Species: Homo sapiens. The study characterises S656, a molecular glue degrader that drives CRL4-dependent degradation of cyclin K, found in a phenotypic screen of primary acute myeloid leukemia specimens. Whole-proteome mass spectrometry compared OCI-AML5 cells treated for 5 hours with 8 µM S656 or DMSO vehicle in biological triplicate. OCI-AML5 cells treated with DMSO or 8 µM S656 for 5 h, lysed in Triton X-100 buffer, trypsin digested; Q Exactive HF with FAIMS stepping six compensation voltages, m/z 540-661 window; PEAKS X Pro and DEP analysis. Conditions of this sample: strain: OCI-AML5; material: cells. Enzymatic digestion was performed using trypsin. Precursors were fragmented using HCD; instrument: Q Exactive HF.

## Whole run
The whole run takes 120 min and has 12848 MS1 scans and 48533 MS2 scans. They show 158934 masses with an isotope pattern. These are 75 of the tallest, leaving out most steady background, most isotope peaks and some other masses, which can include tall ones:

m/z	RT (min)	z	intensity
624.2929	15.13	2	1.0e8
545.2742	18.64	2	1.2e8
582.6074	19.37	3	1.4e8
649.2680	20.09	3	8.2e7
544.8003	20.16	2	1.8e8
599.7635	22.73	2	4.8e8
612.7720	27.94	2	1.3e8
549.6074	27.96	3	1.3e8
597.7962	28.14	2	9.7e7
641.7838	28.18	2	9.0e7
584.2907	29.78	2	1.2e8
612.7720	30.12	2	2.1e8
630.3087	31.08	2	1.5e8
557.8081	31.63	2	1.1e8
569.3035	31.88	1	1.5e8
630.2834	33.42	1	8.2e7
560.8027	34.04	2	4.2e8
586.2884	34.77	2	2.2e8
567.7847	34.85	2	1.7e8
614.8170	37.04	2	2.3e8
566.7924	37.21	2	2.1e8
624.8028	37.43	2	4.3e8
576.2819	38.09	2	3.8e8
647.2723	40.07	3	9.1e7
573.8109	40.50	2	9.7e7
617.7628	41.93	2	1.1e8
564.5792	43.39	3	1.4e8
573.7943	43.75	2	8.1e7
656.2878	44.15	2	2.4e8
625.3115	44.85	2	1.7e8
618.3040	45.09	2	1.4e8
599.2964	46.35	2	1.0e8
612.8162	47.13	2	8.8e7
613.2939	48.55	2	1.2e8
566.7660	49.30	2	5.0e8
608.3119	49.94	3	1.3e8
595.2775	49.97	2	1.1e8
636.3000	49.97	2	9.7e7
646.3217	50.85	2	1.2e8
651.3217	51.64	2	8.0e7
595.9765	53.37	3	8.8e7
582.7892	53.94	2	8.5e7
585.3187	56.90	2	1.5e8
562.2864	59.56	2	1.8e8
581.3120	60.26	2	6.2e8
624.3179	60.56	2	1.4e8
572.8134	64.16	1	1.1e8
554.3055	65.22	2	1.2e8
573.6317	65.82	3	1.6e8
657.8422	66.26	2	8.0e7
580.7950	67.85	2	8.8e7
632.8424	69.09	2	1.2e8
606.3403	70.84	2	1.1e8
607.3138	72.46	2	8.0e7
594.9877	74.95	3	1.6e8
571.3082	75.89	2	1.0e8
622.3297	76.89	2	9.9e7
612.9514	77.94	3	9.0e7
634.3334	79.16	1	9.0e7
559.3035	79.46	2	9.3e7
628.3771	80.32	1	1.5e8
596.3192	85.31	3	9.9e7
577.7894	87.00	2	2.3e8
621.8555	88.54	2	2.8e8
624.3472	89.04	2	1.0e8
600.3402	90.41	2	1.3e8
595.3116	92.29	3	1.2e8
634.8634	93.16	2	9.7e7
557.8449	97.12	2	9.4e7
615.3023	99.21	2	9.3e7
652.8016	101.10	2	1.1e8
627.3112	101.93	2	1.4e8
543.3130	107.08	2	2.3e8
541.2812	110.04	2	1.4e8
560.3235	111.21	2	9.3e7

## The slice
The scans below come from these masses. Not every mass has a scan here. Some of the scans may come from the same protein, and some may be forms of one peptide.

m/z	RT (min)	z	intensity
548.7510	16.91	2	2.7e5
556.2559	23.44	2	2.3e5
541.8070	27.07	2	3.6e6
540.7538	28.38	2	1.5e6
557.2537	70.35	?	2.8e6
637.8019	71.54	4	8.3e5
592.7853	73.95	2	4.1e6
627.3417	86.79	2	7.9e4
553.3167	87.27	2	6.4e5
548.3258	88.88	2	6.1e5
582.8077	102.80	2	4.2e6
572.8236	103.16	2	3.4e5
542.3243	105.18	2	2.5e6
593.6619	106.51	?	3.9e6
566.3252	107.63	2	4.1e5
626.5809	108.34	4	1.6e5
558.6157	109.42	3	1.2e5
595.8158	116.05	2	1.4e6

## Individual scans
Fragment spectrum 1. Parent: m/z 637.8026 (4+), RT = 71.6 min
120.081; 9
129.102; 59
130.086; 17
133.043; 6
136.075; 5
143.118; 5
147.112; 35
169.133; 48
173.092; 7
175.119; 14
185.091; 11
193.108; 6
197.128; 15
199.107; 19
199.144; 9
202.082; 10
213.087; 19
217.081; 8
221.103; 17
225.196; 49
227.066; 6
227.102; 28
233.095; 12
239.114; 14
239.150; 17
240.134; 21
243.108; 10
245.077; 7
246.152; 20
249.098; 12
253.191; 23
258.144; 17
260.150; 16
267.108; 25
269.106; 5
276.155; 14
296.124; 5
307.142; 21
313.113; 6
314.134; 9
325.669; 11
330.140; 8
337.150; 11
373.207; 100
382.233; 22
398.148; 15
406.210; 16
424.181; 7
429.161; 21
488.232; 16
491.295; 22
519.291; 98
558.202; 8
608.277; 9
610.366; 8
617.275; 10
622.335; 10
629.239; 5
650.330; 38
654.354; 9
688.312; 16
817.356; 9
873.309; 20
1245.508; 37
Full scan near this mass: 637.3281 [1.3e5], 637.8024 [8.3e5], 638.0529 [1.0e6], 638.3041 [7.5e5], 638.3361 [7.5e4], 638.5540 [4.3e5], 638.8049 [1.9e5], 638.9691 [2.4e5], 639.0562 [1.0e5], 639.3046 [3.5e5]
Leading candidate: (+26.02)-ILEHMPVSNQKPDTDEAEDPEK
Confidence: 90%
From: Probable ATP-dependent RNA helicase DDX23 (DDX23, Q9BUQ8)
Fragment matches:
120.081; 9 <unknown>
129.102; 59 <y1-H2O>
130.086; 17 <y1-NH3>
133.043; 6 <unknown>
136.075; 5 <unknown>
143.118; 5 <unknown>
147.112; 35 <y1>
169.133; 48 <internal PV-CO>
173.092; 7 <unknown>
175.119; 14 <unknown>
185.091; 11 <internal PD-CO>
193.108; 6 <unknown>
197.128; 15 <internal PV>
199.107; 19 <internal PE-CO>
199.144; 9 <unknown>
202.082; 10 <internal SN>
213.087; 19 <internal PD>
217.081; 8 <internal DT>
221.103; 17 <unknown>
225.196; 49 <a2>
227.066; 6 <internal DE-H2O>
227.102; 28 <internal PE>
233.095; 12 <unknown>
239.114; 14 <internal EH-CO>
239.150; 17 <unknown>
240.134; 21 <unknown>
243.108; 10 <internal NQ>
245.077; 7 <internal DE>
246.152; 20 <unknown>
249.098; 12 <internal EH-H2O>
253.191; 23 <b2>
258.144; 17 <y2-H2O>
260.150; 16 <b4²⁺>
267.108; 25 <internal EH>
269.106; 5 <internal HM>
276.155; 14 <y2>
296.124; 5 <internal PDT-H2O>
307.142; 21 <unknown>
313.113; 6 <unknown>
314.134; 9 <internal PDT>
325.669; 11 <b5²⁺>
330.140; 8 <internal SNQ>
337.150; 11 <unknown>
373.207; 100 <y3>
382.233; 22 <b3>
398.148; 15 <internal EHM>
406.210; 16 <unknown>
424.181; 7 <unknown>
429.161; 21 <internal PDTD>
488.232; 16 <y4>
491.295; 22 <a4>
519.291; 98 <b4>
558.202; 8 <internal PDTDE>
608.277; 9 <unknown>
610.366; 8 <unknown>
617.275; 10 <y5>
622.335; 10 <a5>
629.239; 5 <internal PDTDEA>
650.330; 38 <b5>
654.354; 9 <internal PVSNQK>
688.312; 16 <y6>
817.356; 9 <y7>
873.309; 20 <unknown>
1245.508; 37 <y11>

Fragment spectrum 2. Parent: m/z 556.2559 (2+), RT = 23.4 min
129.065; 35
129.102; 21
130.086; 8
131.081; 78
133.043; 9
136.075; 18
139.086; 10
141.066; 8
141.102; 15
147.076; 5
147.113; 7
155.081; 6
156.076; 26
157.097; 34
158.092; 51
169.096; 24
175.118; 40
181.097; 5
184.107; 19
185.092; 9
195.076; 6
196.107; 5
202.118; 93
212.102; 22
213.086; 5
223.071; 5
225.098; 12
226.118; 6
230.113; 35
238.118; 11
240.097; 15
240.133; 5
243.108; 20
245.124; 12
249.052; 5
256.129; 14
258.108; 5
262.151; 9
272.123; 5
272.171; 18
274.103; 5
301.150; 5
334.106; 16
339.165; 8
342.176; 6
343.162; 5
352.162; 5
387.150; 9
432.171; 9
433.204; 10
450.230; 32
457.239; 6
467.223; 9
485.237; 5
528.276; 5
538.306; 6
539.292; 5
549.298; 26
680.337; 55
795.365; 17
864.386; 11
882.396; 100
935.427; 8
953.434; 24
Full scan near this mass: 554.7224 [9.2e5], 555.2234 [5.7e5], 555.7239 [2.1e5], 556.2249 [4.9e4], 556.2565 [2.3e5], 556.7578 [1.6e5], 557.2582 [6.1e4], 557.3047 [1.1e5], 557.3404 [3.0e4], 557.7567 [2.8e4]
Leading candidate: (+57.02)-TASDMVSTSR
Confidence: 70%
From: 26S proteasome non-ATPase regulatory subunit 12 (PSMD12, O00232), if the peptide is right
Fragment matches:
129.065; 35 <unknown>
129.102; 21 <unknown>
130.086; 8 <unknown>
131.081; 78 <a1>
133.043; 9 <unknown>
136.075; 18 <unknown>
139.086; 10 <unknown>
141.066; 8 <unknown>
141.102; 15 <unknown>
147.076; 5 <unknown>
147.113; 7 <unknown>
155.081; 6 <unknown>
156.076; 26 <unknown>
157.097; 34 <unknown>
158.092; 51 <y1-NH3>
169.096; 24 <unknown>
175.118; 40 <y1>
181.097; 5 <unknown>
184.107; 19 <unknown>
185.092; 9 <unknown>
195.076; 6 <unknown>
196.107; 5 <unknown>
202.118; 93 <a2>
212.102; 22 <b2-H2O>
213.086; 5 <unknown>
223.071; 5 <unknown>
225.098; 12 <unknown>
226.118; 6 <unknown>
230.113; 35 <b2>
238.118; 11 <unknown>
240.097; 15 <unknown>
240.133; 5 <unknown>
243.108; 20 <unknown>
245.124; 12 <y2-NH3>
249.052; 5 <unknown>
256.129; 14 <unknown>
258.108; 5 <unknown>
262.151; 9 <y2>
272.123; 5 <unknown>
272.171; 18 <unknown>
274.103; 5 <internal ASD>
301.150; 5 <unknown>
334.106; 16 <internal SDM>
339.165; 8 <unknown>
342.176; 6 <unknown>
343.162; 5 <unknown>
352.162; 5 <unknown>
387.150; 9 <unknown>
432.171; 9 <b4>
433.204; 10 <y4-NH3>
450.230; 32 <y4>
457.239; 6 <unknown>
467.223; 9 <unknown>
485.237; 5 <unknown>
528.276; 5 <unknown>
538.306; 6 <unknown>
539.292; 5 <unknown>
549.298; 26 <y5>
680.337; 55 <y6>
795.365; 17 <y7>
864.386; 11 <y8-H2O>
882.396; 100 <y8>
935.427; 8 <y9-H2O>
953.434; 24 <y9>

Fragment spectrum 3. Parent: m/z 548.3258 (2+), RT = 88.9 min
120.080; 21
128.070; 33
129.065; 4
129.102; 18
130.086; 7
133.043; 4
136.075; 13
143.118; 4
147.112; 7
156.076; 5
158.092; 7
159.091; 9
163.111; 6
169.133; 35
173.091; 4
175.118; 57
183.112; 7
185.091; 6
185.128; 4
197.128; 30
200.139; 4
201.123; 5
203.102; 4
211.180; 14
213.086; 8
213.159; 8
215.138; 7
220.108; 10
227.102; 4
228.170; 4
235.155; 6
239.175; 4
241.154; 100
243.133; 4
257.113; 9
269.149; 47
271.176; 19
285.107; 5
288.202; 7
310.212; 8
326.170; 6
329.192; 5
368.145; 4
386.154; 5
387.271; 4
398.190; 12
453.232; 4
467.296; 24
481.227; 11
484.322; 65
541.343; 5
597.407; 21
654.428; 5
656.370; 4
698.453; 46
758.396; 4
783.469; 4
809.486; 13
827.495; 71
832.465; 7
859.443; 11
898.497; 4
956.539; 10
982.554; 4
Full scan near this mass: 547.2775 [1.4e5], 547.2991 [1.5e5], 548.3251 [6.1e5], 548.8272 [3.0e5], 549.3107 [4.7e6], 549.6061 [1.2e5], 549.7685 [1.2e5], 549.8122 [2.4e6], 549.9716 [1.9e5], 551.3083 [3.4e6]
Leading candidate: (+26.02)-LEETLPVIR
Confidence: 85%
From: ATPase GET3 (GET3, O43681)
Fragment matches:
120.080; 21 <unknown>
128.070; 33 <unknown>
129.065; 4 <unknown>
129.102; 18 <unknown>
130.086; 7 <unknown>
133.043; 4 <unknown>
136.075; 13 <unknown>
143.118; 4 <unknown>
147.112; 7 <unknown>
156.076; 5 <unknown>
158.092; 7 <y1-NH3>
159.091; 9 <unknown>
163.111; 6 <unknown>
169.133; 35 <internal PV-CO>
173.091; 4 <unknown>
175.118; 57 <y1>
183.112; 7 <unknown>
185.091; 6 <unknown>
185.128; 4 <unknown>
197.128; 30 <internal PV>
200.139; 4 <unknown>
201.123; 5 <unknown>
203.102; 4 <unknown>
211.180; 14 <unknown>
213.086; 8 <unknown>
213.159; 8 <internal VI>
215.138; 7 <internal TL>
220.108; 10 <unknown>
227.102; 4 <unknown>
228.170; 4 <unknown>
235.155; 6 <unknown>
239.175; 4 <unknown>
241.154; 100 <a2>
243.133; 4 <unknown>
257.113; 9 <unknown>
269.149; 47 <b2>
271.176; 19 <y2-NH3>
285.107; 5 <unknown>
288.202; 7 <y2>
310.212; 8 <internal LPV>
326.170; 6 <unknown>
329.192; 5 <unknown>
368.145; 4 <unknown>
386.154; 5 <unknown>
387.271; 4 <y3>
398.190; 12 <b3>
453.232; 4 <unknown>
467.296; 24 <y4-NH3>
481.227; 11 <b4-H2O>
484.322; 65 <y4>
541.343; 5 <unknown>
597.407; 21 <y5>
654.428; 5 <unknown>
656.370; 4 <unknown>
698.453; 46 <y6>
758.396; 4 <unknown>
783.469; 4 <unknown>
809.486; 13 <y7-H2O>
827.495; 71 <y7>
832.465; 7 <unknown>
859.443; 11 <unknown>
898.497; 4 <unknown>
956.539; 10 <y8>
982.554; 4 <unknown>

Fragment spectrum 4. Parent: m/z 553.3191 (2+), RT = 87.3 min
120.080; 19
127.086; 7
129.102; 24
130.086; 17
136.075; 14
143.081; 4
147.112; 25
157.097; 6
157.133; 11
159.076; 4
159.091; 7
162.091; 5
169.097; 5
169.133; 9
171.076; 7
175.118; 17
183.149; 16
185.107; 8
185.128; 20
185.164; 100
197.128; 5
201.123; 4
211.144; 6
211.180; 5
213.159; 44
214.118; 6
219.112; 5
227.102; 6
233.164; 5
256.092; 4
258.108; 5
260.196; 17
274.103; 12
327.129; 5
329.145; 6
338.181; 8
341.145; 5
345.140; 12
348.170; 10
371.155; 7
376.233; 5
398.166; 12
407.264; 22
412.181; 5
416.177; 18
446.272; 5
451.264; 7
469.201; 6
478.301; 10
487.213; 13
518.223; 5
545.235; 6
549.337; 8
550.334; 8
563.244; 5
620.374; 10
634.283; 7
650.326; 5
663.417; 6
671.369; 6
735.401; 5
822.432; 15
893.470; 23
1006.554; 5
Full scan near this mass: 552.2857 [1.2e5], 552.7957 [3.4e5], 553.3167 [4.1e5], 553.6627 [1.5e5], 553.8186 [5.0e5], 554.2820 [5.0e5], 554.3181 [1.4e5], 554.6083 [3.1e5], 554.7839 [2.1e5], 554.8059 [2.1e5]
Leading candidate: VLASDAAAFLK
Confidence: 99%
From: Epidermal growth factor receptor substrate 15 (EPS15, P42566)
Fragment matches:
120.080; 19 <imm(F)>
127.086; 7 <unknown>
129.102; 24 <y1-H2O>
130.086; 17 <y1-NH3>
136.075; 14 <unknown>
143.081; 4 <internal AA>
147.112; 25 <y1>
157.097; 6 <unknown>
157.133; 11 <internal LA-CO>
159.076; 4 <internal AS>
159.091; 7 <unknown>
162.091; 5 <unknown>
169.097; 5 <unknown>
169.133; 9 <unknown>
171.076; 7 <unknown>
175.118; 17 <unknown>
183.149; 16 <unknown>
185.107; 8 <unknown>
185.128; 20 <internal LA>
185.164; 100 <a2>
197.128; 5 <unknown>
201.123; 4 <unknown>
211.144; 6 <unknown>
211.180; 5 <unknown>
213.159; 44 <b2>
214.118; 6 <internal AAA>
219.112; 5 <internal AF>
227.102; 6 <unknown>
233.164; 5 <unknown>
256.092; 4 <internal ASD-H2O>
258.108; 5 <internal DAA>
260.196; 17 <y2>
274.103; 12 <internal ASD>
327.129; 5 <unknown>
329.145; 6 <internal DAAA>
338.181; 8 <unknown>
341.145; 5 <unknown>
345.140; 12 <internal ASDA>
348.170; 10 <unknown>
371.155; 7 <unknown>
376.233; 5 <unknown>
398.166; 12 <unknown>
407.264; 22 <y3>
412.181; 5 <unknown>
416.177; 18 <unknown>
446.272; 5 <unknown>
451.264; 7 <unknown>
469.201; 6 <unknown>
478.301; 10 <y4>
487.213; 13 <unknown>
518.223; 5 <unknown>
545.235; 6 <unknown>
549.337; 8 <y5>
550.334; 8 <unknown>
563.244; 5 <unknown>
620.374; 10 <y6>
634.283; 7 <unknown>
650.326; 5 <unknown>
663.417; 6 <unknown>
671.369; 6 <unknown>
735.401; 5 <y7>
822.432; 15 <y8>
893.470; 23 <y9>
1006.554; 5 <y10>
Apparently also in the isolation window: ISHLVLPVQPENALK (3+, m/z 553.33): b2 = 201.123; b3 = 338.181; b4 = 451.264; b5 = 550.334; b6 = 663.417; y6 = 671.369

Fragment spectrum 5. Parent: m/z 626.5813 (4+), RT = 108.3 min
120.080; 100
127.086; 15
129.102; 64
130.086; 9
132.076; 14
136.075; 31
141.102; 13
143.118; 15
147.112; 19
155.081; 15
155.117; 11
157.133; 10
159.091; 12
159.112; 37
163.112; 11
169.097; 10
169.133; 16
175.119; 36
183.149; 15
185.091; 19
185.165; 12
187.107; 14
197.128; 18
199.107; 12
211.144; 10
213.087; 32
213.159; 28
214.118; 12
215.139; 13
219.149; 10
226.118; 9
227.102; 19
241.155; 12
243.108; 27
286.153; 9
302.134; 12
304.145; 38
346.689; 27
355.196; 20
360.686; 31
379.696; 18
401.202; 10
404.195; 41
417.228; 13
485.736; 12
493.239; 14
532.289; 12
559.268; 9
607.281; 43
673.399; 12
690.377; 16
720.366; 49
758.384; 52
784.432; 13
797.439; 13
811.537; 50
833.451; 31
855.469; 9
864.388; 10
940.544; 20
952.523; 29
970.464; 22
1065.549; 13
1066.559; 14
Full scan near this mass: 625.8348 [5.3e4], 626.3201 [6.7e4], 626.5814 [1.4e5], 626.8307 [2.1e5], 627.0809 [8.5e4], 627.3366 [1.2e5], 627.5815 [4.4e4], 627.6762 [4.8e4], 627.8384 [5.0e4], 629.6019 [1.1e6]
Leading candidate: (+26.02)-IDTHNIIVNQLVFPDPEKPC(+57.02)K
Confidence: 85%
From: ATPase GET3 (GET3, O43681)
Fragment matches:
120.080; 100 <imm(F)>
127.086; 15 <unknown>
129.102; 64 <y1-H2O>
130.086; 9 <y1-NH3>
132.076; 14 <unknown>
136.075; 31 <unknown>
141.102; 13 <unknown>
143.118; 15 <unknown>
147.112; 19 <y1>
155.081; 15 <unknown>
155.117; 11 <unknown>
157.133; 10 <unknown>
159.091; 12 <unknown>
159.112; 37 <unknown>
163.112; 11 <unknown>
169.097; 10 <unknown>
169.133; 16 <unknown>
175.119; 36 <unknown>
183.149; 15 <unknown>
185.091; 19 <unknown>
185.165; 12 <unknown>
187.107; 14 <unknown>
197.128; 18 <unknown>
199.107; 12 <unknown>
211.144; 10 <unknown>
213.087; 32 <unknown>
213.159; 28 <unknown>
214.118; 12 <unknown>
215.139; 13 <unknown>
219.149; 10 <unknown>
226.118; 9 <unknown>
227.102; 19 <unknown>
241.155; 12 <unknown>
243.108; 27 <unknown>
286.153; 9 <unknown>
302.134; 12 <unknown>
304.145; 38 <b5²⁺>
346.689; 27 <unknown>
355.196; 20 <internal PEK>
360.686; 31 <b6²⁺>
379.696; 18 <y6²⁺>
401.202; 10 <unknown>
404.195; 41 <y3>
417.228; 13 <b7²⁺>
485.736; 12 <y8²⁺>
493.239; 14 <b4>
532.289; 12 <y4>
559.268; 9 <y9²⁺>
607.281; 43 <b5>
673.399; 12 <unknown>
690.377; 16 <unknown>
720.366; 49 <b6>
758.384; 52 <y6>
784.432; 13 <unknown>
797.439; 13 <unknown>
811.537; 50 <unknown>
833.451; 31 <b7>
855.469; 9 <unknown>
864.388; 10 <unknown>
940.544; 20 <unknown>
952.523; 29 <unknown>
970.464; 22 <y8>
1065.549; 13 <unknown>
1066.559; 14 <unknown>

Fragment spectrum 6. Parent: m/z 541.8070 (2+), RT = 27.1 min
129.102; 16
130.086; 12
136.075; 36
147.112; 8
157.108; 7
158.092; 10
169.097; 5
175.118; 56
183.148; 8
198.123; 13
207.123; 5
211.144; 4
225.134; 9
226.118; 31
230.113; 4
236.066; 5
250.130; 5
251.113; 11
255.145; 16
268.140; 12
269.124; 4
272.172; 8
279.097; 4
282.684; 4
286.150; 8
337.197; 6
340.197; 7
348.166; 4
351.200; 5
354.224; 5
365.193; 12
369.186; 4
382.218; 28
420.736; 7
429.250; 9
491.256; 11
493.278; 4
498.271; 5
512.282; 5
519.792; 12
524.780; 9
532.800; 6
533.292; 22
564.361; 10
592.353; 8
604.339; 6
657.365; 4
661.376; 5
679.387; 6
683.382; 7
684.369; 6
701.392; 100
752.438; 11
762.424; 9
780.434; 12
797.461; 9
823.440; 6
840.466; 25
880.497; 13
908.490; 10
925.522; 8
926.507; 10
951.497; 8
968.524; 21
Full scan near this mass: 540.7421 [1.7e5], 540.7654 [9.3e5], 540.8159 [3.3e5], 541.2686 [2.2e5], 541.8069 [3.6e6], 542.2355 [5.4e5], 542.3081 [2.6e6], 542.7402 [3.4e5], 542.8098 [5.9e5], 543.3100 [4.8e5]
Leading candidate: PQRPISTQR
Confidence: 99%
From: Microtubule-associated protein RP/EB family member 1 (MAPRE1, Q15691)
Fragment matches:
129.102; 16 <unknown>
130.086; 12 <unknown>
136.075; 36 <unknown>
147.112; 8 <unknown>
157.108; 7 <y1-H2O>
158.092; 10 <y1-NH3>
169.097; 5 <unknown>
175.118; 56 <y1>
183.148; 8 <internal PI-CO>
198.123; 13 <a2>
207.123; 5 <unknown>
211.144; 4 <internal PI>
225.134; 9 <unknown>
226.118; 31 <b2>
230.113; 4 <internal TQ>
236.066; 5 <unknown>
250.130; 5 <unknown>
251.113; 11 <unknown>
255.145; 16 <unknown>
268.140; 12 <unknown>
269.124; 4 <unknown>
272.172; 8 <unknown>
279.097; 4 <unknown>
282.684; 4 <unknown>
286.150; 8 <y2-NH3>
337.197; 6 <unknown>
340.197; 7 <b6²⁺>
348.166; 4 <unknown>
351.200; 5 <y6²⁺>
354.224; 5 <a3>
365.193; 12 <b3-NH3>
369.186; 4 <unknown>
382.218; 28 <b3>
420.736; 7 <y7-NH3²⁺>
429.250; 9 <y7²⁺>
491.256; 11 <y4>
493.278; 4 <y8²⁺>
498.271; 5 <unknown>
512.282; 5 <unknown>
519.792; 12 <unknown>
524.780; 9 <unknown>
532.800; 6 <p-H2O²⁺>
533.292; 22 <p-NH3²⁺>
564.361; 10 <a5>
592.353; 8 <b5>
604.339; 6 <y5>
657.365; 4 <unknown>
661.376; 5 <b6-H2O>
679.387; 6 <b6>
683.382; 7 <y6-H2O>
684.369; 6 <y6-NH3>
701.392; 100 <y6>
752.438; 11 <a7>
762.424; 9 <b7-H2O>
780.434; 12 <b7>
797.461; 9 <unknown>
823.440; 6 <unknown>
840.466; 25 <y7-NH3>
880.497; 13 <a8>
908.490; 10 <b8>
925.522; 8 <unknown>
926.507; 10 <unknown>
951.497; 8 <unknown>
968.524; 21 <y8-NH3>

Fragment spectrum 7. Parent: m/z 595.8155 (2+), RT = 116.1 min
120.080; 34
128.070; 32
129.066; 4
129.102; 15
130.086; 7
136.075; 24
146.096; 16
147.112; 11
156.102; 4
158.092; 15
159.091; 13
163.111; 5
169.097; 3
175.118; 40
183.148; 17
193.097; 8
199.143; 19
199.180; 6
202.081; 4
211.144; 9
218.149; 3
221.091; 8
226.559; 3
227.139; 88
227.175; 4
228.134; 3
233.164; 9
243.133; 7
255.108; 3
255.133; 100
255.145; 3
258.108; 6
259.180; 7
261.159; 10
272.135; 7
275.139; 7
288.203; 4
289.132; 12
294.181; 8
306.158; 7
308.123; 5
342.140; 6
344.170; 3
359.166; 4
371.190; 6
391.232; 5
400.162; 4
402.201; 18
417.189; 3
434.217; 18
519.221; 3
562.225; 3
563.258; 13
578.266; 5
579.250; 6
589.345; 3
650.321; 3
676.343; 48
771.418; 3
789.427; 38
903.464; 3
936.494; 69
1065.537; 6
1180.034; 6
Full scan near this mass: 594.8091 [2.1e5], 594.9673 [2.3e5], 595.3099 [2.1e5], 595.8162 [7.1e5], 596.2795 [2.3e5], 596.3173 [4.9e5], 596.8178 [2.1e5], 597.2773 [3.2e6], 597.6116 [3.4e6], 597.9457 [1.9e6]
Leading candidate: (+26.02)-VEFILEQMR
Confidence: 85%
From: 26S proteasome non-ATPase regulatory subunit 12 (PSMD12, O00232)
Fragment matches:
120.080; 34 <imm(F)>
128.070; 32 <unknown>
129.066; 4 <unknown>
129.102; 15 <unknown>
130.086; 7 <unknown>
136.075; 24 <unknown>
146.096; 16 <unknown>
147.112; 11 <unknown>
156.102; 4 <unknown>
158.092; 15 <y1-NH3>
159.091; 13 <unknown>
163.111; 5 <unknown>
169.097; 3 <unknown>
175.118; 40 <y1>
183.148; 17 <unknown>
193.097; 8 <unknown>
199.143; 19 <unknown>
199.180; 6 <internal IL-CO>
202.081; 4 <unknown>
211.144; 9 <unknown>
218.149; 3 <unknown>
221.091; 8 <unknown>
226.559; 3 <unknown>
227.139; 88 <a2>
227.175; 4 <internal IL>
228.134; 3 <unknown>
233.164; 9 <internal FI-CO>
243.133; 7 <internal LE>
255.108; 3 <unknown>
255.133; 100 <b2>
255.145; 3 <unknown>
258.108; 6 <internal EQ>
259.180; 7 <unknown>
261.159; 10 <internal FI>
272.135; 7 <unknown>
275.139; 7 <unknown>
288.203; 4 <unknown>
289.132; 12 <y2-NH3>
294.181; 8 <unknown>
306.158; 7 <y2>
308.123; 5 <unknown>
342.140; 6 <unknown>
344.170; 3 <unknown>
359.166; 4 <unknown>
371.190; 6 <internal LEQ>
391.232; 5 <unknown>
400.162; 4 <unknown>
402.201; 18 <b3>
417.189; 3 <y3-NH3>
434.217; 18 <y3>
519.221; 3 <unknown>
562.225; 3 <unknown>
563.258; 13 <y4>
578.266; 5 <unknown>
579.250; 6 <unknown>
589.345; 3 <unknown>
650.321; 3 <unknown>
676.343; 48 <y5>
771.418; 3 <y6-H2O>
789.427; 38 <y6>
903.464; 3 <unknown>
936.494; 69 <y7>
1065.537; 6 <y8>
1180.034; 6 <unknown>

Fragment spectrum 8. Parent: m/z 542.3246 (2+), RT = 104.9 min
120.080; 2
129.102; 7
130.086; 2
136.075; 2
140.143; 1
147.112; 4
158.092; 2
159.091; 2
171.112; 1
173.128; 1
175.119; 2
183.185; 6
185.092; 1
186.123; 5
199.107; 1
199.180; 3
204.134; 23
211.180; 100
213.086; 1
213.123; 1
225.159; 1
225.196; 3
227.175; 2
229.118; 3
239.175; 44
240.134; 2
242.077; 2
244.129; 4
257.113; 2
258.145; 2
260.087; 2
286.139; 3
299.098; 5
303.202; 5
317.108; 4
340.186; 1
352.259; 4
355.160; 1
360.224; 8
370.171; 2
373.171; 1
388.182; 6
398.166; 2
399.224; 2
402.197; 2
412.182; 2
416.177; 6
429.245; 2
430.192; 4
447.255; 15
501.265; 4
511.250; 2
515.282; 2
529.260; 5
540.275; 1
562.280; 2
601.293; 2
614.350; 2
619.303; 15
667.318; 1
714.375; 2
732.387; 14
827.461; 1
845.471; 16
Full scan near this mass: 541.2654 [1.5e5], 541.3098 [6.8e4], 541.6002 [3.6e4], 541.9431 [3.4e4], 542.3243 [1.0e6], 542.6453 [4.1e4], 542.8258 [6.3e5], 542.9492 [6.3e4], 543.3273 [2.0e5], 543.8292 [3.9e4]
Leading candidate: (+26.02)-VIILGDSGVGK
Confidence: 80%
From: Ras-related protein Rab-7a (RAB7A, P51149), if the peptide is right
Fragment matches:
120.080; 2 <unknown>
129.102; 7 <y1-H2O>
130.086; 2 <y1-NH3>
136.075; 2 <unknown>
140.143; 1 <unknown>
147.112; 4 <y1>
158.092; 2 <unknown>
159.091; 2 <unknown>
171.112; 1 <internal LG>
173.128; 1 <unknown>
175.119; 2 <unknown>
183.185; 6 <unknown>
185.092; 1 <unknown>
186.123; 5 <y2-H2O>
199.107; 1 <unknown>
199.180; 3 <internal II-CO>
204.134; 23 <y2>
211.180; 100 <a2>
213.086; 1 <unknown>
213.123; 1 <unknown>
225.159; 1 <unknown>
225.196; 3 <unknown>
227.175; 2 <internal II>
229.118; 3 <unknown>
239.175; 44 <b2>
240.134; 2 <unknown>
242.077; 2 <internal GDS-H2O>
244.129; 4 <internal SGV>
257.113; 2 <unknown>
258.145; 2 <unknown>
260.087; 2 <internal GDS>
286.139; 3 <internal LGD>
299.098; 5 <unknown>
303.202; 5 <y3>
317.108; 4 <internal GDSG>
340.186; 1 <unknown>
352.259; 4 <b3>
355.160; 1 <unknown>
360.224; 8 <y4>
370.171; 2 <unknown>
373.171; 1 <internal LGDS>
388.182; 6 <unknown>
398.166; 2 <unknown>
399.224; 2 <internal ILGD>
402.197; 2 <unknown>
412.182; 2 <unknown>
416.177; 6 <unknown>
429.245; 2 <y5-H2O>
430.192; 4 <unknown>
447.255; 15 <y5>
501.265; 4 <unknown>
511.250; 2 <unknown>
515.282; 2 <unknown>
529.260; 5 <unknown>
540.275; 1 <unknown>
562.280; 2 <y6>
601.293; 2 <y7-H2O>
614.350; 2 <unknown>
619.303; 15 <y7>
667.318; 1 <unknown>
714.375; 2 <y8-H2O>
732.387; 14 <y8>
827.461; 1 <y9-H2O>
845.471; 16 <y9>

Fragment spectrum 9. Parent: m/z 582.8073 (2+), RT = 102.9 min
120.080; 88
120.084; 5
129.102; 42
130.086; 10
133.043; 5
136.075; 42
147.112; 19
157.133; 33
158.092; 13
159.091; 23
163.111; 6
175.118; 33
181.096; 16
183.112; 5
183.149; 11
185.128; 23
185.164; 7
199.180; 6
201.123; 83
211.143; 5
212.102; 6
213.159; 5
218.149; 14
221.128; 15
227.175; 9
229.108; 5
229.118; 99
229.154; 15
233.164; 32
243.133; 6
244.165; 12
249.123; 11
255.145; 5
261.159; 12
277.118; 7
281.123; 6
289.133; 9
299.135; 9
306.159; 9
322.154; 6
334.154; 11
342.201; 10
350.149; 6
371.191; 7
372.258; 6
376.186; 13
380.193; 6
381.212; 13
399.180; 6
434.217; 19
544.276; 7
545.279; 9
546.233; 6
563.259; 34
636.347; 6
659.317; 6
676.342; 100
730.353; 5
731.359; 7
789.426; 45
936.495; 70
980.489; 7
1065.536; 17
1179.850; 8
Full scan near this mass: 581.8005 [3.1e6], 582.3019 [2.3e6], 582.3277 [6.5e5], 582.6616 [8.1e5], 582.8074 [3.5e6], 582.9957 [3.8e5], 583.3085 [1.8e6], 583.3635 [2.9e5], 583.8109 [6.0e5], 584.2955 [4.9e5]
Relative to scan 7, the neutral mass is about 26.02 Da lighter. Shared peaks include that scan's y1, y2, y3, y4, y5, y6, y7 and y8. Moved by the same mass: scan 7's b2 to 229.118, b3 to 376.186.
Leading candidate: VEFILEQMR
Confidence: 99%
From: 26S proteasome non-ATPase regulatory subunit 12 (PSMD12, O00232)
Fragment matches:
120.080; 88 <imm(F)>
120.084; 5 <unknown>
129.102; 42 <unknown>
130.086; 10 <unknown>
133.043; 5 <unknown>
136.075; 42 <unknown>
147.112; 19 <unknown>
157.133; 33 <unknown>
158.092; 13 <y1-NH3>
159.091; 23 <unknown>
163.111; 6 <unknown>
175.118; 33 <y1>
181.096; 16 <unknown>
183.112; 5 <unknown>
183.149; 11 <unknown>
185.128; 23 <unknown>
185.164; 7 <unknown>
199.180; 6 <internal IL-CO>
201.123; 83 <a2>
211.143; 5 <unknown>
212.102; 6 <unknown>
213.159; 5 <unknown>
218.149; 14 <unknown>
221.128; 15 <unknown>
227.175; 9 <internal IL>
229.108; 5 <unknown>
229.118; 99 <b2>
229.154; 15 <unknown>
233.164; 32 <internal FI-CO>
243.133; 6 <internal LE>
244.165; 12 <unknown>
249.123; 11 <internal EF-CO>
255.145; 5 <unknown>
261.159; 12 <internal FI>
277.118; 7 <internal EF>
281.123; 6 <unknown>
289.133; 9 <y2-NH3>
299.135; 9 <unknown>
306.159; 9 <y2>
322.154; 6 <unknown>
334.154; 11 <unknown>
342.201; 10 <unknown>
350.149; 6 <unknown>
371.191; 7 <internal LEQ>
372.258; 6 <unknown>
376.186; 13 <b3>
380.193; 6 <unknown>
381.212; 13 <unknown>
399.180; 6 <unknown>
434.217; 19 <y3>
544.276; 7 <unknown>
545.279; 9 <unknown>
546.233; 6 <y4-NH3>
563.259; 34 <y4>
636.347; 6 <unknown>
659.317; 6 <y5-NH3>
676.342; 100 <y5>
730.353; 5 <unknown>
731.359; 7 <unknown>
789.426; 45 <y6>
936.495; 70 <y7>
980.489; 7 <unknown>
1065.536; 17 <y8>
1179.850; 8 <unknown>

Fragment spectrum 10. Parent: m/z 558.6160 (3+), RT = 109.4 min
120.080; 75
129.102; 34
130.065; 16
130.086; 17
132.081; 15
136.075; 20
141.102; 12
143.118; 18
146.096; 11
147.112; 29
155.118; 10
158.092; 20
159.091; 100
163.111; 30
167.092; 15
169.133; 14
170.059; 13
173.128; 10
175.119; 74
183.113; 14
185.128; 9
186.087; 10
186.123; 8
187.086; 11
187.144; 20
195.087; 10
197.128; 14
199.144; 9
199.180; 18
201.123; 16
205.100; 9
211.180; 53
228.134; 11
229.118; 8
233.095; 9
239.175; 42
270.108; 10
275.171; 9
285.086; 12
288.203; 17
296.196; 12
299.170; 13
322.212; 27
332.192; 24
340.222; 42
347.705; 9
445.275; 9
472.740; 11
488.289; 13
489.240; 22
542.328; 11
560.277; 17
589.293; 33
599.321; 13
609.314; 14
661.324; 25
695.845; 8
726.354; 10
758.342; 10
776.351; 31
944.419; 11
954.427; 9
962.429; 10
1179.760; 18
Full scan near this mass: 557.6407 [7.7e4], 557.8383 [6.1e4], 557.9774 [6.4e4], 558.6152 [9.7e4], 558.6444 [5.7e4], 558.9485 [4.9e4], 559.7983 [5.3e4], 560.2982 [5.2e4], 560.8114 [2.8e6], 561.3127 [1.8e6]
Leading candidate: (+26.02)-LVTMQIWDTAGQER
Confidence: 90%
From: Ras-related protein Rab-7a (RAB7A, P51149)
Fragment matches:
120.080; 75 <unknown>
129.102; 34 <unknown>
130.065; 16 <unknown>
130.086; 17 <unknown>
132.081; 15 <unknown>
136.075; 20 <unknown>
141.102; 12 <unknown>
143.118; 18 <unknown>
146.096; 11 <unknown>
147.112; 29 <unknown>
155.118; 10 <unknown>
158.092; 20 <y1-NH3>
159.091; 100 <imm(W)>
163.111; 30 <unknown>
167.092; 15 <unknown>
169.133; 14 <unknown>
170.059; 13 <unknown>
173.128; 10 <unknown>
175.119; 74 <y1>
183.113; 14 <unknown>
185.128; 9 <unknown>
186.087; 10 <unknown>
186.123; 8 <unknown>
187.086; 11 <unknown>
187.144; 20 <unknown>
195.087; 10 <unknown>
197.128; 14 <unknown>
199.144; 9 <unknown>
199.180; 18 <unknown>
201.123; 16 <unknown>
205.100; 9 <unknown>
211.180; 53 <a2>
228.134; 11 <unknown>
229.118; 8 <unknown>
233.095; 9 <unknown>
239.175; 42 <b2>
270.108; 10 <unknown>
275.171; 9 <unknown>
285.086; 12 <unknown>
288.203; 17 <unknown>
296.196; 12 <unknown>
299.170; 13 <unknown>
322.212; 27 <b3-H2O>
332.192; 24 <unknown>
340.222; 42 <b3>
347.705; 9 <unknown>
445.275; 9 <unknown>
472.740; 11 <unknown>
488.289; 13 <unknown>
489.240; 22 <y4>
542.328; 11 <unknown>
560.277; 17 <y5>
589.293; 33 <unknown>
599.321; 13 <b5>
609.314; 14 <unknown>
661.324; 25 <y6>
695.845; 8 <unknown>
726.354; 10 <unknown>
758.342; 10 <y7-H2O>
776.351; 31 <y7>
944.419; 11 <y8-H2O>
954.427; 9 <unknown>
962.429; 10 <y8>
1179.760; 18 <unknown>

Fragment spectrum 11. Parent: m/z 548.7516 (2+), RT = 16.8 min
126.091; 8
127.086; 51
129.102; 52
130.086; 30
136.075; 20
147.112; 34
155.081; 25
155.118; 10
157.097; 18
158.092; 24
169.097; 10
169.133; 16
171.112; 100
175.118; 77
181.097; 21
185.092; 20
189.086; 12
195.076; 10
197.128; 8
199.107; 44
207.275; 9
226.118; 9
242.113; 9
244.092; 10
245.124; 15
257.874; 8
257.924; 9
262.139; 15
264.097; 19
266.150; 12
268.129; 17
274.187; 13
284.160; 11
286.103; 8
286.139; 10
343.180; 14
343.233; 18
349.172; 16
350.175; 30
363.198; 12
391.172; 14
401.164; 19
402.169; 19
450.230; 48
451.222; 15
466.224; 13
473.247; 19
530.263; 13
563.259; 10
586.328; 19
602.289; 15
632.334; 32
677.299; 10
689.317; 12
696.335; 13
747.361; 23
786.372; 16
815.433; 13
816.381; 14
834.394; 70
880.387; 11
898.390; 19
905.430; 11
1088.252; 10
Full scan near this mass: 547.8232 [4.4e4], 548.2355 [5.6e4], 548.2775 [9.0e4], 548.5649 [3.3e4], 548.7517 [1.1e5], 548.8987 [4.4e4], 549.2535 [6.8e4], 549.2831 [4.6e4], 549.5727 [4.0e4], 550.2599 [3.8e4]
Leading candidate: (+26.02)-TASDM(+15.99)VSTSR
Confidence: 85%
From: 26S proteasome non-ATPase regulatory subunit 12 (PSMD12, O00232)
Fragment matches:
126.091; 8 <unknown>
127.086; 51 <unknown>
129.102; 52 <unknown>
130.086; 30 <unknown>
136.075; 20 <unknown>
147.112; 34 <unknown>
155.081; 25 <unknown>
155.118; 10 <unknown>
157.097; 18 <unknown>
158.092; 24 <y1-NH3>
169.097; 10 <unknown>
169.133; 16 <unknown>
171.112; 100 <a2>
175.118; 77 <y1>
181.097; 21 <b2-H2O>
185.092; 20 <unknown>
189.086; 12 <unknown>
195.076; 10 <unknown>
197.128; 8 <unknown>
199.107; 44 <b2>
207.275; 9 <unknown>
226.118; 9 <unknown>
242.113; 9 <unknown>
244.092; 10 <unknown>
245.124; 15 <y2-NH3>
257.874; 8 <unknown>
257.924; 9 <unknown>
262.139; 15 <unknown>
264.097; 19 <unknown>
266.150; 12 <y5-H2O²⁺>
268.129; 17 <b3-H2O>
274.187; 13 <unknown>
284.160; 11 <unknown>
286.103; 8 <unknown>
286.139; 10 <b3>
343.180; 14 <unknown>
343.233; 18 <unknown>
349.172; 16 <unknown>
350.175; 30 <unknown>
363.198; 12 <y3>
391.172; 14 <unknown>
401.164; 19 <b4>
402.169; 19 <unknown>
450.230; 48 <y4>
451.222; 15 <unknown>
466.224; 13 <unknown>
473.247; 19 <unknown>
530.263; 13 <unknown>
563.259; 10 <unknown>
586.328; 19 <unknown>
602.289; 15 <unknown>
632.334; 32 <y6-CH4SO>
677.299; 10 <unknown>
689.317; 12 <unknown>
696.335; 13 <y6>
747.361; 23 <y7-CH4SO>
786.372; 16 <unknown>
815.433; 13 <unknown>
816.381; 14 <unknown>
834.394; 70 <y8-CH4SO>
880.387; 11 <y8-H2O>
898.390; 19 <y8>
905.430; 11 <y9-CH4SO>
1088.252; 10 <unknown>

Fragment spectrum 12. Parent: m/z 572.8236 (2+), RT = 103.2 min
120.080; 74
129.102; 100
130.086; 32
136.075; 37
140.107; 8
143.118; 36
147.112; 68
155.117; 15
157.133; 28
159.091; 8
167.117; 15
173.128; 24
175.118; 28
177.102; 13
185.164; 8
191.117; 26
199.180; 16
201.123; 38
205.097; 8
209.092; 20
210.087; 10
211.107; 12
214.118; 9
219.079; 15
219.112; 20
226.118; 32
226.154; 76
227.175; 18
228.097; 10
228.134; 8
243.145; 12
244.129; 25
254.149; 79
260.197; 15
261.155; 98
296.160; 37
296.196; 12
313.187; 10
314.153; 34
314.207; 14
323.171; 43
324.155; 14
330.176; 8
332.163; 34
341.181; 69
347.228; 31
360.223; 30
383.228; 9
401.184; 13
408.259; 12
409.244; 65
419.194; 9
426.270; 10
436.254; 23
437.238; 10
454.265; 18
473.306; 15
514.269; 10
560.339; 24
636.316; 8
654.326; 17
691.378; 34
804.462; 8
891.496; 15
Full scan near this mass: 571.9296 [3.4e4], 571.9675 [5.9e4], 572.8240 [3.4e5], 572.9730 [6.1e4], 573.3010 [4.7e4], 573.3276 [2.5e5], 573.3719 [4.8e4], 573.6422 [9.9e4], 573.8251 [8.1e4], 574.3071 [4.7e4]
Leading candidate: (+26.02)-LNSLMSLVNK
Confidence: 90%
From: 26S proteasome non-ATPase regulatory subunit 12 (PSMD12, O00232)
Fragment matches:
120.080; 74 <unknown>
129.102; 100 <y1-H2O>
130.086; 32 <y1-NH3>
136.075; 37 <unknown>
140.107; 8 <b1>
143.118; 36 <unknown>
147.112; 68 <y1>
155.117; 15 <unknown>
157.133; 28 <unknown>
159.091; 8 <unknown>
167.117; 15 <unknown>
173.128; 24 <internal SL-CO>
175.118; 28 <unknown>
177.102; 13 <unknown>
185.164; 8 <unknown>
191.117; 26 <unknown>
199.180; 16 <unknown>
201.123; 38 <internal SL>
205.097; 8 <unknown>
209.092; 20 <unknown>
210.087; 10 <unknown>
211.107; 12 <unknown>
214.118; 9 <internal VN>
219.079; 15 <internal MS>
219.112; 20 <unknown>
226.118; 32 <unknown>
226.154; 76 <a2>
227.175; 18 <unknown>
228.097; 10 <unknown>
228.134; 8 <unknown>
243.145; 12 <y2-H2O>
244.129; 25 <y2-NH3>
254.149; 79 <b2>
260.197; 15 <unknown>
261.155; 98 <y2>
296.160; 37 <unknown>
296.196; 12 <unknown>
313.187; 10 <a3>
314.153; 34 <internal SLM-H2O>
314.207; 14 <unknown>
323.171; 43 <b3-H2O>
324.155; 14 <b3-NH3>
330.176; 8 <unknown>
332.163; 34 <internal SLM>
341.181; 69 <b3>
347.228; 31 <unknown>
360.223; 30 <y3>
383.228; 9 <unknown>
401.184; 13 <unknown>
408.259; 12 <unknown>
409.244; 65 <unknown>
419.194; 9 <internal SLMS>
426.270; 10 <a4>
436.254; 23 <b4-H2O>
437.238; 10 <b4-NH3>
454.265; 18 <b4>
473.306; 15 <y4>
514.269; 10 <unknown>
560.339; 24 <y5>
636.316; 8 <unknown>
654.326; 17 <b6-H2O>
691.378; 34 <y6>
804.462; 8 <y7>
891.496; 15 <y8>

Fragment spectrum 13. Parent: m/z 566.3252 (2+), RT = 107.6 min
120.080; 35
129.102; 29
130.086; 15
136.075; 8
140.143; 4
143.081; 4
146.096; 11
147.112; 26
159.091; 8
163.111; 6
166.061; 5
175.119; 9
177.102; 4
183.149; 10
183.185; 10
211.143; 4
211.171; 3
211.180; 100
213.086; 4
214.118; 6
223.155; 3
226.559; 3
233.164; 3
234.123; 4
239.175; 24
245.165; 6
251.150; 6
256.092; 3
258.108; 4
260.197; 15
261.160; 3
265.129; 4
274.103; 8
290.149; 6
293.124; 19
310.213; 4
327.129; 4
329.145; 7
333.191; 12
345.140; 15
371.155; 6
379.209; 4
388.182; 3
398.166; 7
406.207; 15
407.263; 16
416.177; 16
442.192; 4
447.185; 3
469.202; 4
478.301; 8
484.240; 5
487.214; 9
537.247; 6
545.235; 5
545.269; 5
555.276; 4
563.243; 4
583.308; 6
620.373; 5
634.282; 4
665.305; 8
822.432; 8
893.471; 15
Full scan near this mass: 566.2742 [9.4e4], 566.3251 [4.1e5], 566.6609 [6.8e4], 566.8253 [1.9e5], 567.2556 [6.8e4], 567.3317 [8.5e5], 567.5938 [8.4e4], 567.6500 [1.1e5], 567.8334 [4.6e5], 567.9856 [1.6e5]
Compared with scan 4, this peptide measures about 26.01 Da heavier. Shared peaks include that scan's y1, y2, y3, y4, y6, y8 and y9. Moved by the same mass: that scan's b2 to 239.175.
Leading candidate: (+26.02)-VLASDAAAFLK
Confidence: 85%
From: Epidermal growth factor receptor substrate 15 (EPS15, P42566)
Fragment matches:
120.080; 35 <imm(F)>
129.102; 29 <y1-H2O>
130.086; 15 <y1-NH3>
136.075; 8 <unknown>
140.143; 4 <unknown>
143.081; 4 <internal AA>
146.096; 11 <unknown>
147.112; 26 <y1>
159.091; 8 <unknown>
163.111; 6 <unknown>
166.061; 5 <unknown>
175.119; 9 <unknown>
177.102; 4 <unknown>
183.149; 10 <unknown>
183.185; 10 <unknown>
211.143; 4 <unknown>
211.171; 3 <unknown>
211.180; 100 <a2>
213.086; 4 <unknown>
214.118; 6 <internal AAA>
223.155; 3 <unknown>
226.559; 3 <unknown>
233.164; 3 <internal FL-CO>
234.123; 4 <unknown>
239.175; 24 <b2>
245.165; 6 <unknown>
251.150; 6 <unknown>
256.092; 3 <internal ASD-H2O>
258.108; 4 <internal DAA>
260.197; 15 <y2>
261.160; 3 <internal FL>
265.129; 4 <unknown>
274.103; 8 <internal ASD>
290.149; 6 <internal AAF>
293.124; 19 <unknown>
310.213; 4 <b3>
327.129; 4 <unknown>
329.145; 7 <internal DAAA>
333.191; 12 <unknown>
345.140; 15 <internal ASDA>
371.155; 6 <unknown>
379.209; 4 <unknown>
388.182; 3 <unknown>
398.166; 7 <unknown>
406.207; 15 <unknown>
407.263; 16 <y3>
416.177; 16 <unknown>
442.192; 4 <unknown>
447.185; 3 <unknown>
469.202; 4 <unknown>
478.301; 8 <y4>
484.240; 5 <unknown>
487.214; 9 <unknown>
537.247; 6 <unknown>
545.235; 5 <unknown>
545.269; 5 <unknown>
555.276; 4 <unknown>
563.243; 4 <unknown>
583.308; 6 <b6>
620.373; 5 <y6>
634.282; 4 <unknown>
665.305; 8 <unknown>
822.432; 8 <y8>
893.471; 15 <y9>

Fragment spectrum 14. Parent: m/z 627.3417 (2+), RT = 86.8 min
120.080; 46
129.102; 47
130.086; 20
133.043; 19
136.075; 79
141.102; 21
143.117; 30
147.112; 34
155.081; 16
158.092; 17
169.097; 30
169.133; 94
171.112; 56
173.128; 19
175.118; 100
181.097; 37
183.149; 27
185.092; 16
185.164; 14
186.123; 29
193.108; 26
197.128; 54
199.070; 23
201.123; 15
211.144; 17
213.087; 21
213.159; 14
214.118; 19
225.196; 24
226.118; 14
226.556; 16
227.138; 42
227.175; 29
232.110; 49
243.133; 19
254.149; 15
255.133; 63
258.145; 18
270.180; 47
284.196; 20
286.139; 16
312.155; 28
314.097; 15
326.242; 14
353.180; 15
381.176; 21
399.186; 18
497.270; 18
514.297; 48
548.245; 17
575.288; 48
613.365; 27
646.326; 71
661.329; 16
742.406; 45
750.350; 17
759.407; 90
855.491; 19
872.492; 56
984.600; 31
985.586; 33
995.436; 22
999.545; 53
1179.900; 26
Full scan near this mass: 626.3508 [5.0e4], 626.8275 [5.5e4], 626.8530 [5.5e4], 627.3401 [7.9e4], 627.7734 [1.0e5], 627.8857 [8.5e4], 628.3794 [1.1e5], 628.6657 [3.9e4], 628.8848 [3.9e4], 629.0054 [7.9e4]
Leading candidate: (+26.02)-IDGSLEVPLER
Confidence: 85%
From: Integrator complex subunit 13 (INTS13, Q9NVM9)
Fragment matches:
120.080; 46 <unknown>
129.102; 47 <unknown>
130.086; 20 <unknown>
133.043; 19 <unknown>
136.075; 79 <unknown>
141.102; 21 <unknown>
143.117; 30 <unknown>
147.112; 34 <unknown>
155.081; 16 <unknown>
158.092; 17 <y1-NH3>
169.097; 30 <unknown>
169.133; 94 <unknown>
171.112; 56 <unknown>
173.128; 19 <unknown>
175.118; 100 <y1>
181.097; 37 <unknown>
183.149; 27 <unknown>
185.092; 16 <unknown>
185.164; 14 <unknown>
186.123; 29 <unknown>
193.108; 26 <unknown>
197.128; 54 <unknown>
199.070; 23 <unknown>
201.123; 15 <unknown>
211.144; 17 <unknown>
213.087; 21 <unknown>
213.159; 14 <unknown>
214.118; 19 <unknown>
225.196; 24 <unknown>
226.118; 14 <unknown>
226.556; 16 <unknown>
227.138; 42 <a2>
227.175; 29 <unknown>
232.110; 49 <unknown>
243.133; 19 <unknown>
254.149; 15 <unknown>
255.133; 63 <b2>
258.145; 18 <internal GSL>
270.180; 47 <unknown>
284.196; 20 <unknown>
286.139; 16 <unknown>
312.155; 28 <b3>
314.097; 15 <unknown>
326.242; 14 <unknown>
353.180; 15 <unknown>
381.176; 21 <b4-H2O>
399.186; 18 <b4>
497.270; 18 <y4-NH3>
514.297; 48 <y4>
548.245; 17 <unknown>
575.288; 48 <unknown>
613.365; 27 <y5>
646.326; 71 <unknown>
661.329; 16 <unknown>
742.406; 45 <y6>
750.350; 17 <unknown>
759.407; 90 <unknown>
855.491; 19 <y7>
872.492; 56 <unknown>
984.600; 31 <unknown>
985.586; 33 <unknown>
995.436; 22 <unknown>
999.545; 53 <y9>
1179.900; 26 <unknown>

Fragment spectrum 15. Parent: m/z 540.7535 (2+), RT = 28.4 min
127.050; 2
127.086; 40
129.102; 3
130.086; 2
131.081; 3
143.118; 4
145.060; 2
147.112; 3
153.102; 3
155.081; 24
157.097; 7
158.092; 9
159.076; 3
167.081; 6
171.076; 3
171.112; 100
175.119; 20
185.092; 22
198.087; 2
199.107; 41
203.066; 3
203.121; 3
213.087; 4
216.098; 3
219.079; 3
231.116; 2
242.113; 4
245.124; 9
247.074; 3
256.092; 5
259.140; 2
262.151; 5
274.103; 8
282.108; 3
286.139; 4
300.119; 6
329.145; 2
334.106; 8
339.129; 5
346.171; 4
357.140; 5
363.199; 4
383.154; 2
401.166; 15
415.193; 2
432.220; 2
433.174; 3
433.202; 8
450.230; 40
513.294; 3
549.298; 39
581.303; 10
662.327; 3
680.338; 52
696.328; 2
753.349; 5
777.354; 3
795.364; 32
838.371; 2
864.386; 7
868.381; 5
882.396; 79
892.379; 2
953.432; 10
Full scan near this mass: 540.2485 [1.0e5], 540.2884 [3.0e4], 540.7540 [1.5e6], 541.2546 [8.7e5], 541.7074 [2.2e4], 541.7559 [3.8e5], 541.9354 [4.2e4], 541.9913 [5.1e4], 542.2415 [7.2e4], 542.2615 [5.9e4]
Compared with scan 11, the neutral mass is about 16.00 Da lighter. Shared peaks include scan 11's b2, b3, b4, y1, y3 and y4. Moved by the same mass: scan 11's y6 to 680.338, y8 to 882.396.
Leading candidate: (+26.02)-TASDMVSTSR
Confidence: 85%
From: 26S proteasome non-ATPase regulatory subunit 12 (PSMD12, O00232)
Fragment matches:
127.050; 2 <unknown>
127.086; 40 <unknown>
129.102; 3 <unknown>
130.086; 2 <unknown>
131.081; 3 <internal AS-CO>
143.118; 4 <unknown>
145.060; 2 <unknown>
147.112; 3 <unknown>
153.102; 3 <unknown>
155.081; 24 <unknown>
157.097; 7 <unknown>
158.092; 9 <y1-NH3>
159.076; 3 <internal AS>
167.081; 6 <unknown>
171.076; 3 <unknown>
171.112; 100 <a2>
175.119; 20 <y1>
185.092; 22 <unknown>
198.087; 2 <unknown>
199.107; 41 <b2>
203.066; 3 <internal SD>
203.121; 3 <internal MV-CO>
213.087; 4 <unknown>
216.098; 3 <unknown>
219.079; 3 <internal DM-CO>
231.116; 2 <internal MV>
242.113; 4 <unknown>
245.124; 9 <y2-NH3>
247.074; 3 <internal DM>
256.092; 5 <internal ASD-H2O>
259.140; 2 <unknown>
262.151; 5 <y2>
274.103; 8 <internal ASD>
282.108; 3 <unknown>
286.139; 4 <b3>
300.119; 6 <unknown>
329.145; 2 <unknown>
334.106; 8 <internal SDM>
339.129; 5 <unknown>
346.171; 4 <y3-NH3>
357.140; 5 <unknown>
363.199; 4 <y3>
383.154; 2 <b4-H2O>
401.166; 15 <b4>
415.193; 2 <unknown>
432.220; 2 <y4-H2O>
433.174; 3 <internal SDMV>
433.202; 8 <y4-NH3>
450.230; 40 <y4>
513.294; 3 <unknown>
549.298; 39 <y5>
581.303; 10 <unknown>
662.327; 3 <y6-H2O>
680.338; 52 <y6>
696.328; 2 <unknown>
753.349; 5 <unknown>
777.354; 3 <y7-H2O>
795.364; 32 <y7>
838.371; 2 <unknown>
864.386; 7 <y8-H2O>
868.381; 5 <unknown>
882.396; 79 <y8>
892.379; 2 <unknown>
953.432; 10 <y9>

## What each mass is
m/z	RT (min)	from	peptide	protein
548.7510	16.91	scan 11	(+26.02)-TASDM(+15.99)VSTSR	PSMD12
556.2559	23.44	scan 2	(+57.02)-TASDMVSTSR (uncertain)	PSMD12, if the peptide is right
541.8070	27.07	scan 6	PQRPISTQR	MAPRE1
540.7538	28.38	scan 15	(+26.02)-TASDMVSTSR	PSMD12
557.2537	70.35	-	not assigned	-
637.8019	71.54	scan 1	(+26.02)-ILEHMPVSNQKPDTDEAEDPEK	DDX23
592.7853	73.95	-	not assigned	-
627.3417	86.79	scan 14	(+26.02)-IDGSLEVPLER	INTS13
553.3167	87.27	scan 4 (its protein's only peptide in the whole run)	VLASDAAAFLK	EPS15 (rests on one peptide)
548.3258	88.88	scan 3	(+26.02)-LEETLPVIR	GET3
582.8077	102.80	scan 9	VEFILEQMR	PSMD12
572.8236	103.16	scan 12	(+26.02)-LNSLMSLVNK	PSMD12
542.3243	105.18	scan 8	(+26.02)-VIILGDSGVGK (uncertain)	RAB7A, if the peptide is right
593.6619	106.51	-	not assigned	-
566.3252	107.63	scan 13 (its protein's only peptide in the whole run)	(+26.02)-VLASDAAAFLK	EPS15 (rests on one peptide)
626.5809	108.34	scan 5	(+26.02)-IDTHNIIVNQLVFPDPEKPC(+57.02)K	GET3
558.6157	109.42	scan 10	(+26.02)-LVTMQIWDTAGQER	RAB7A
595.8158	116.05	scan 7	(+26.02)-VEFILEQMR	PSMD12

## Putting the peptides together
- Scans 3 and 5: 2 peptides of ATPase GET3 (GET3, O43681). These scans cover residues 222-230 and 270-290 of its 348 residues.
- Scans 7, 9, 11, 12 and 15: 3 peptides of 26S proteasome non-ATPase regulatory subunit 12 (PSMD12, O00232). These scans cover residues 56-65, 183-191 and 432-441 of its 456 residues. Scan 2 may belong here too.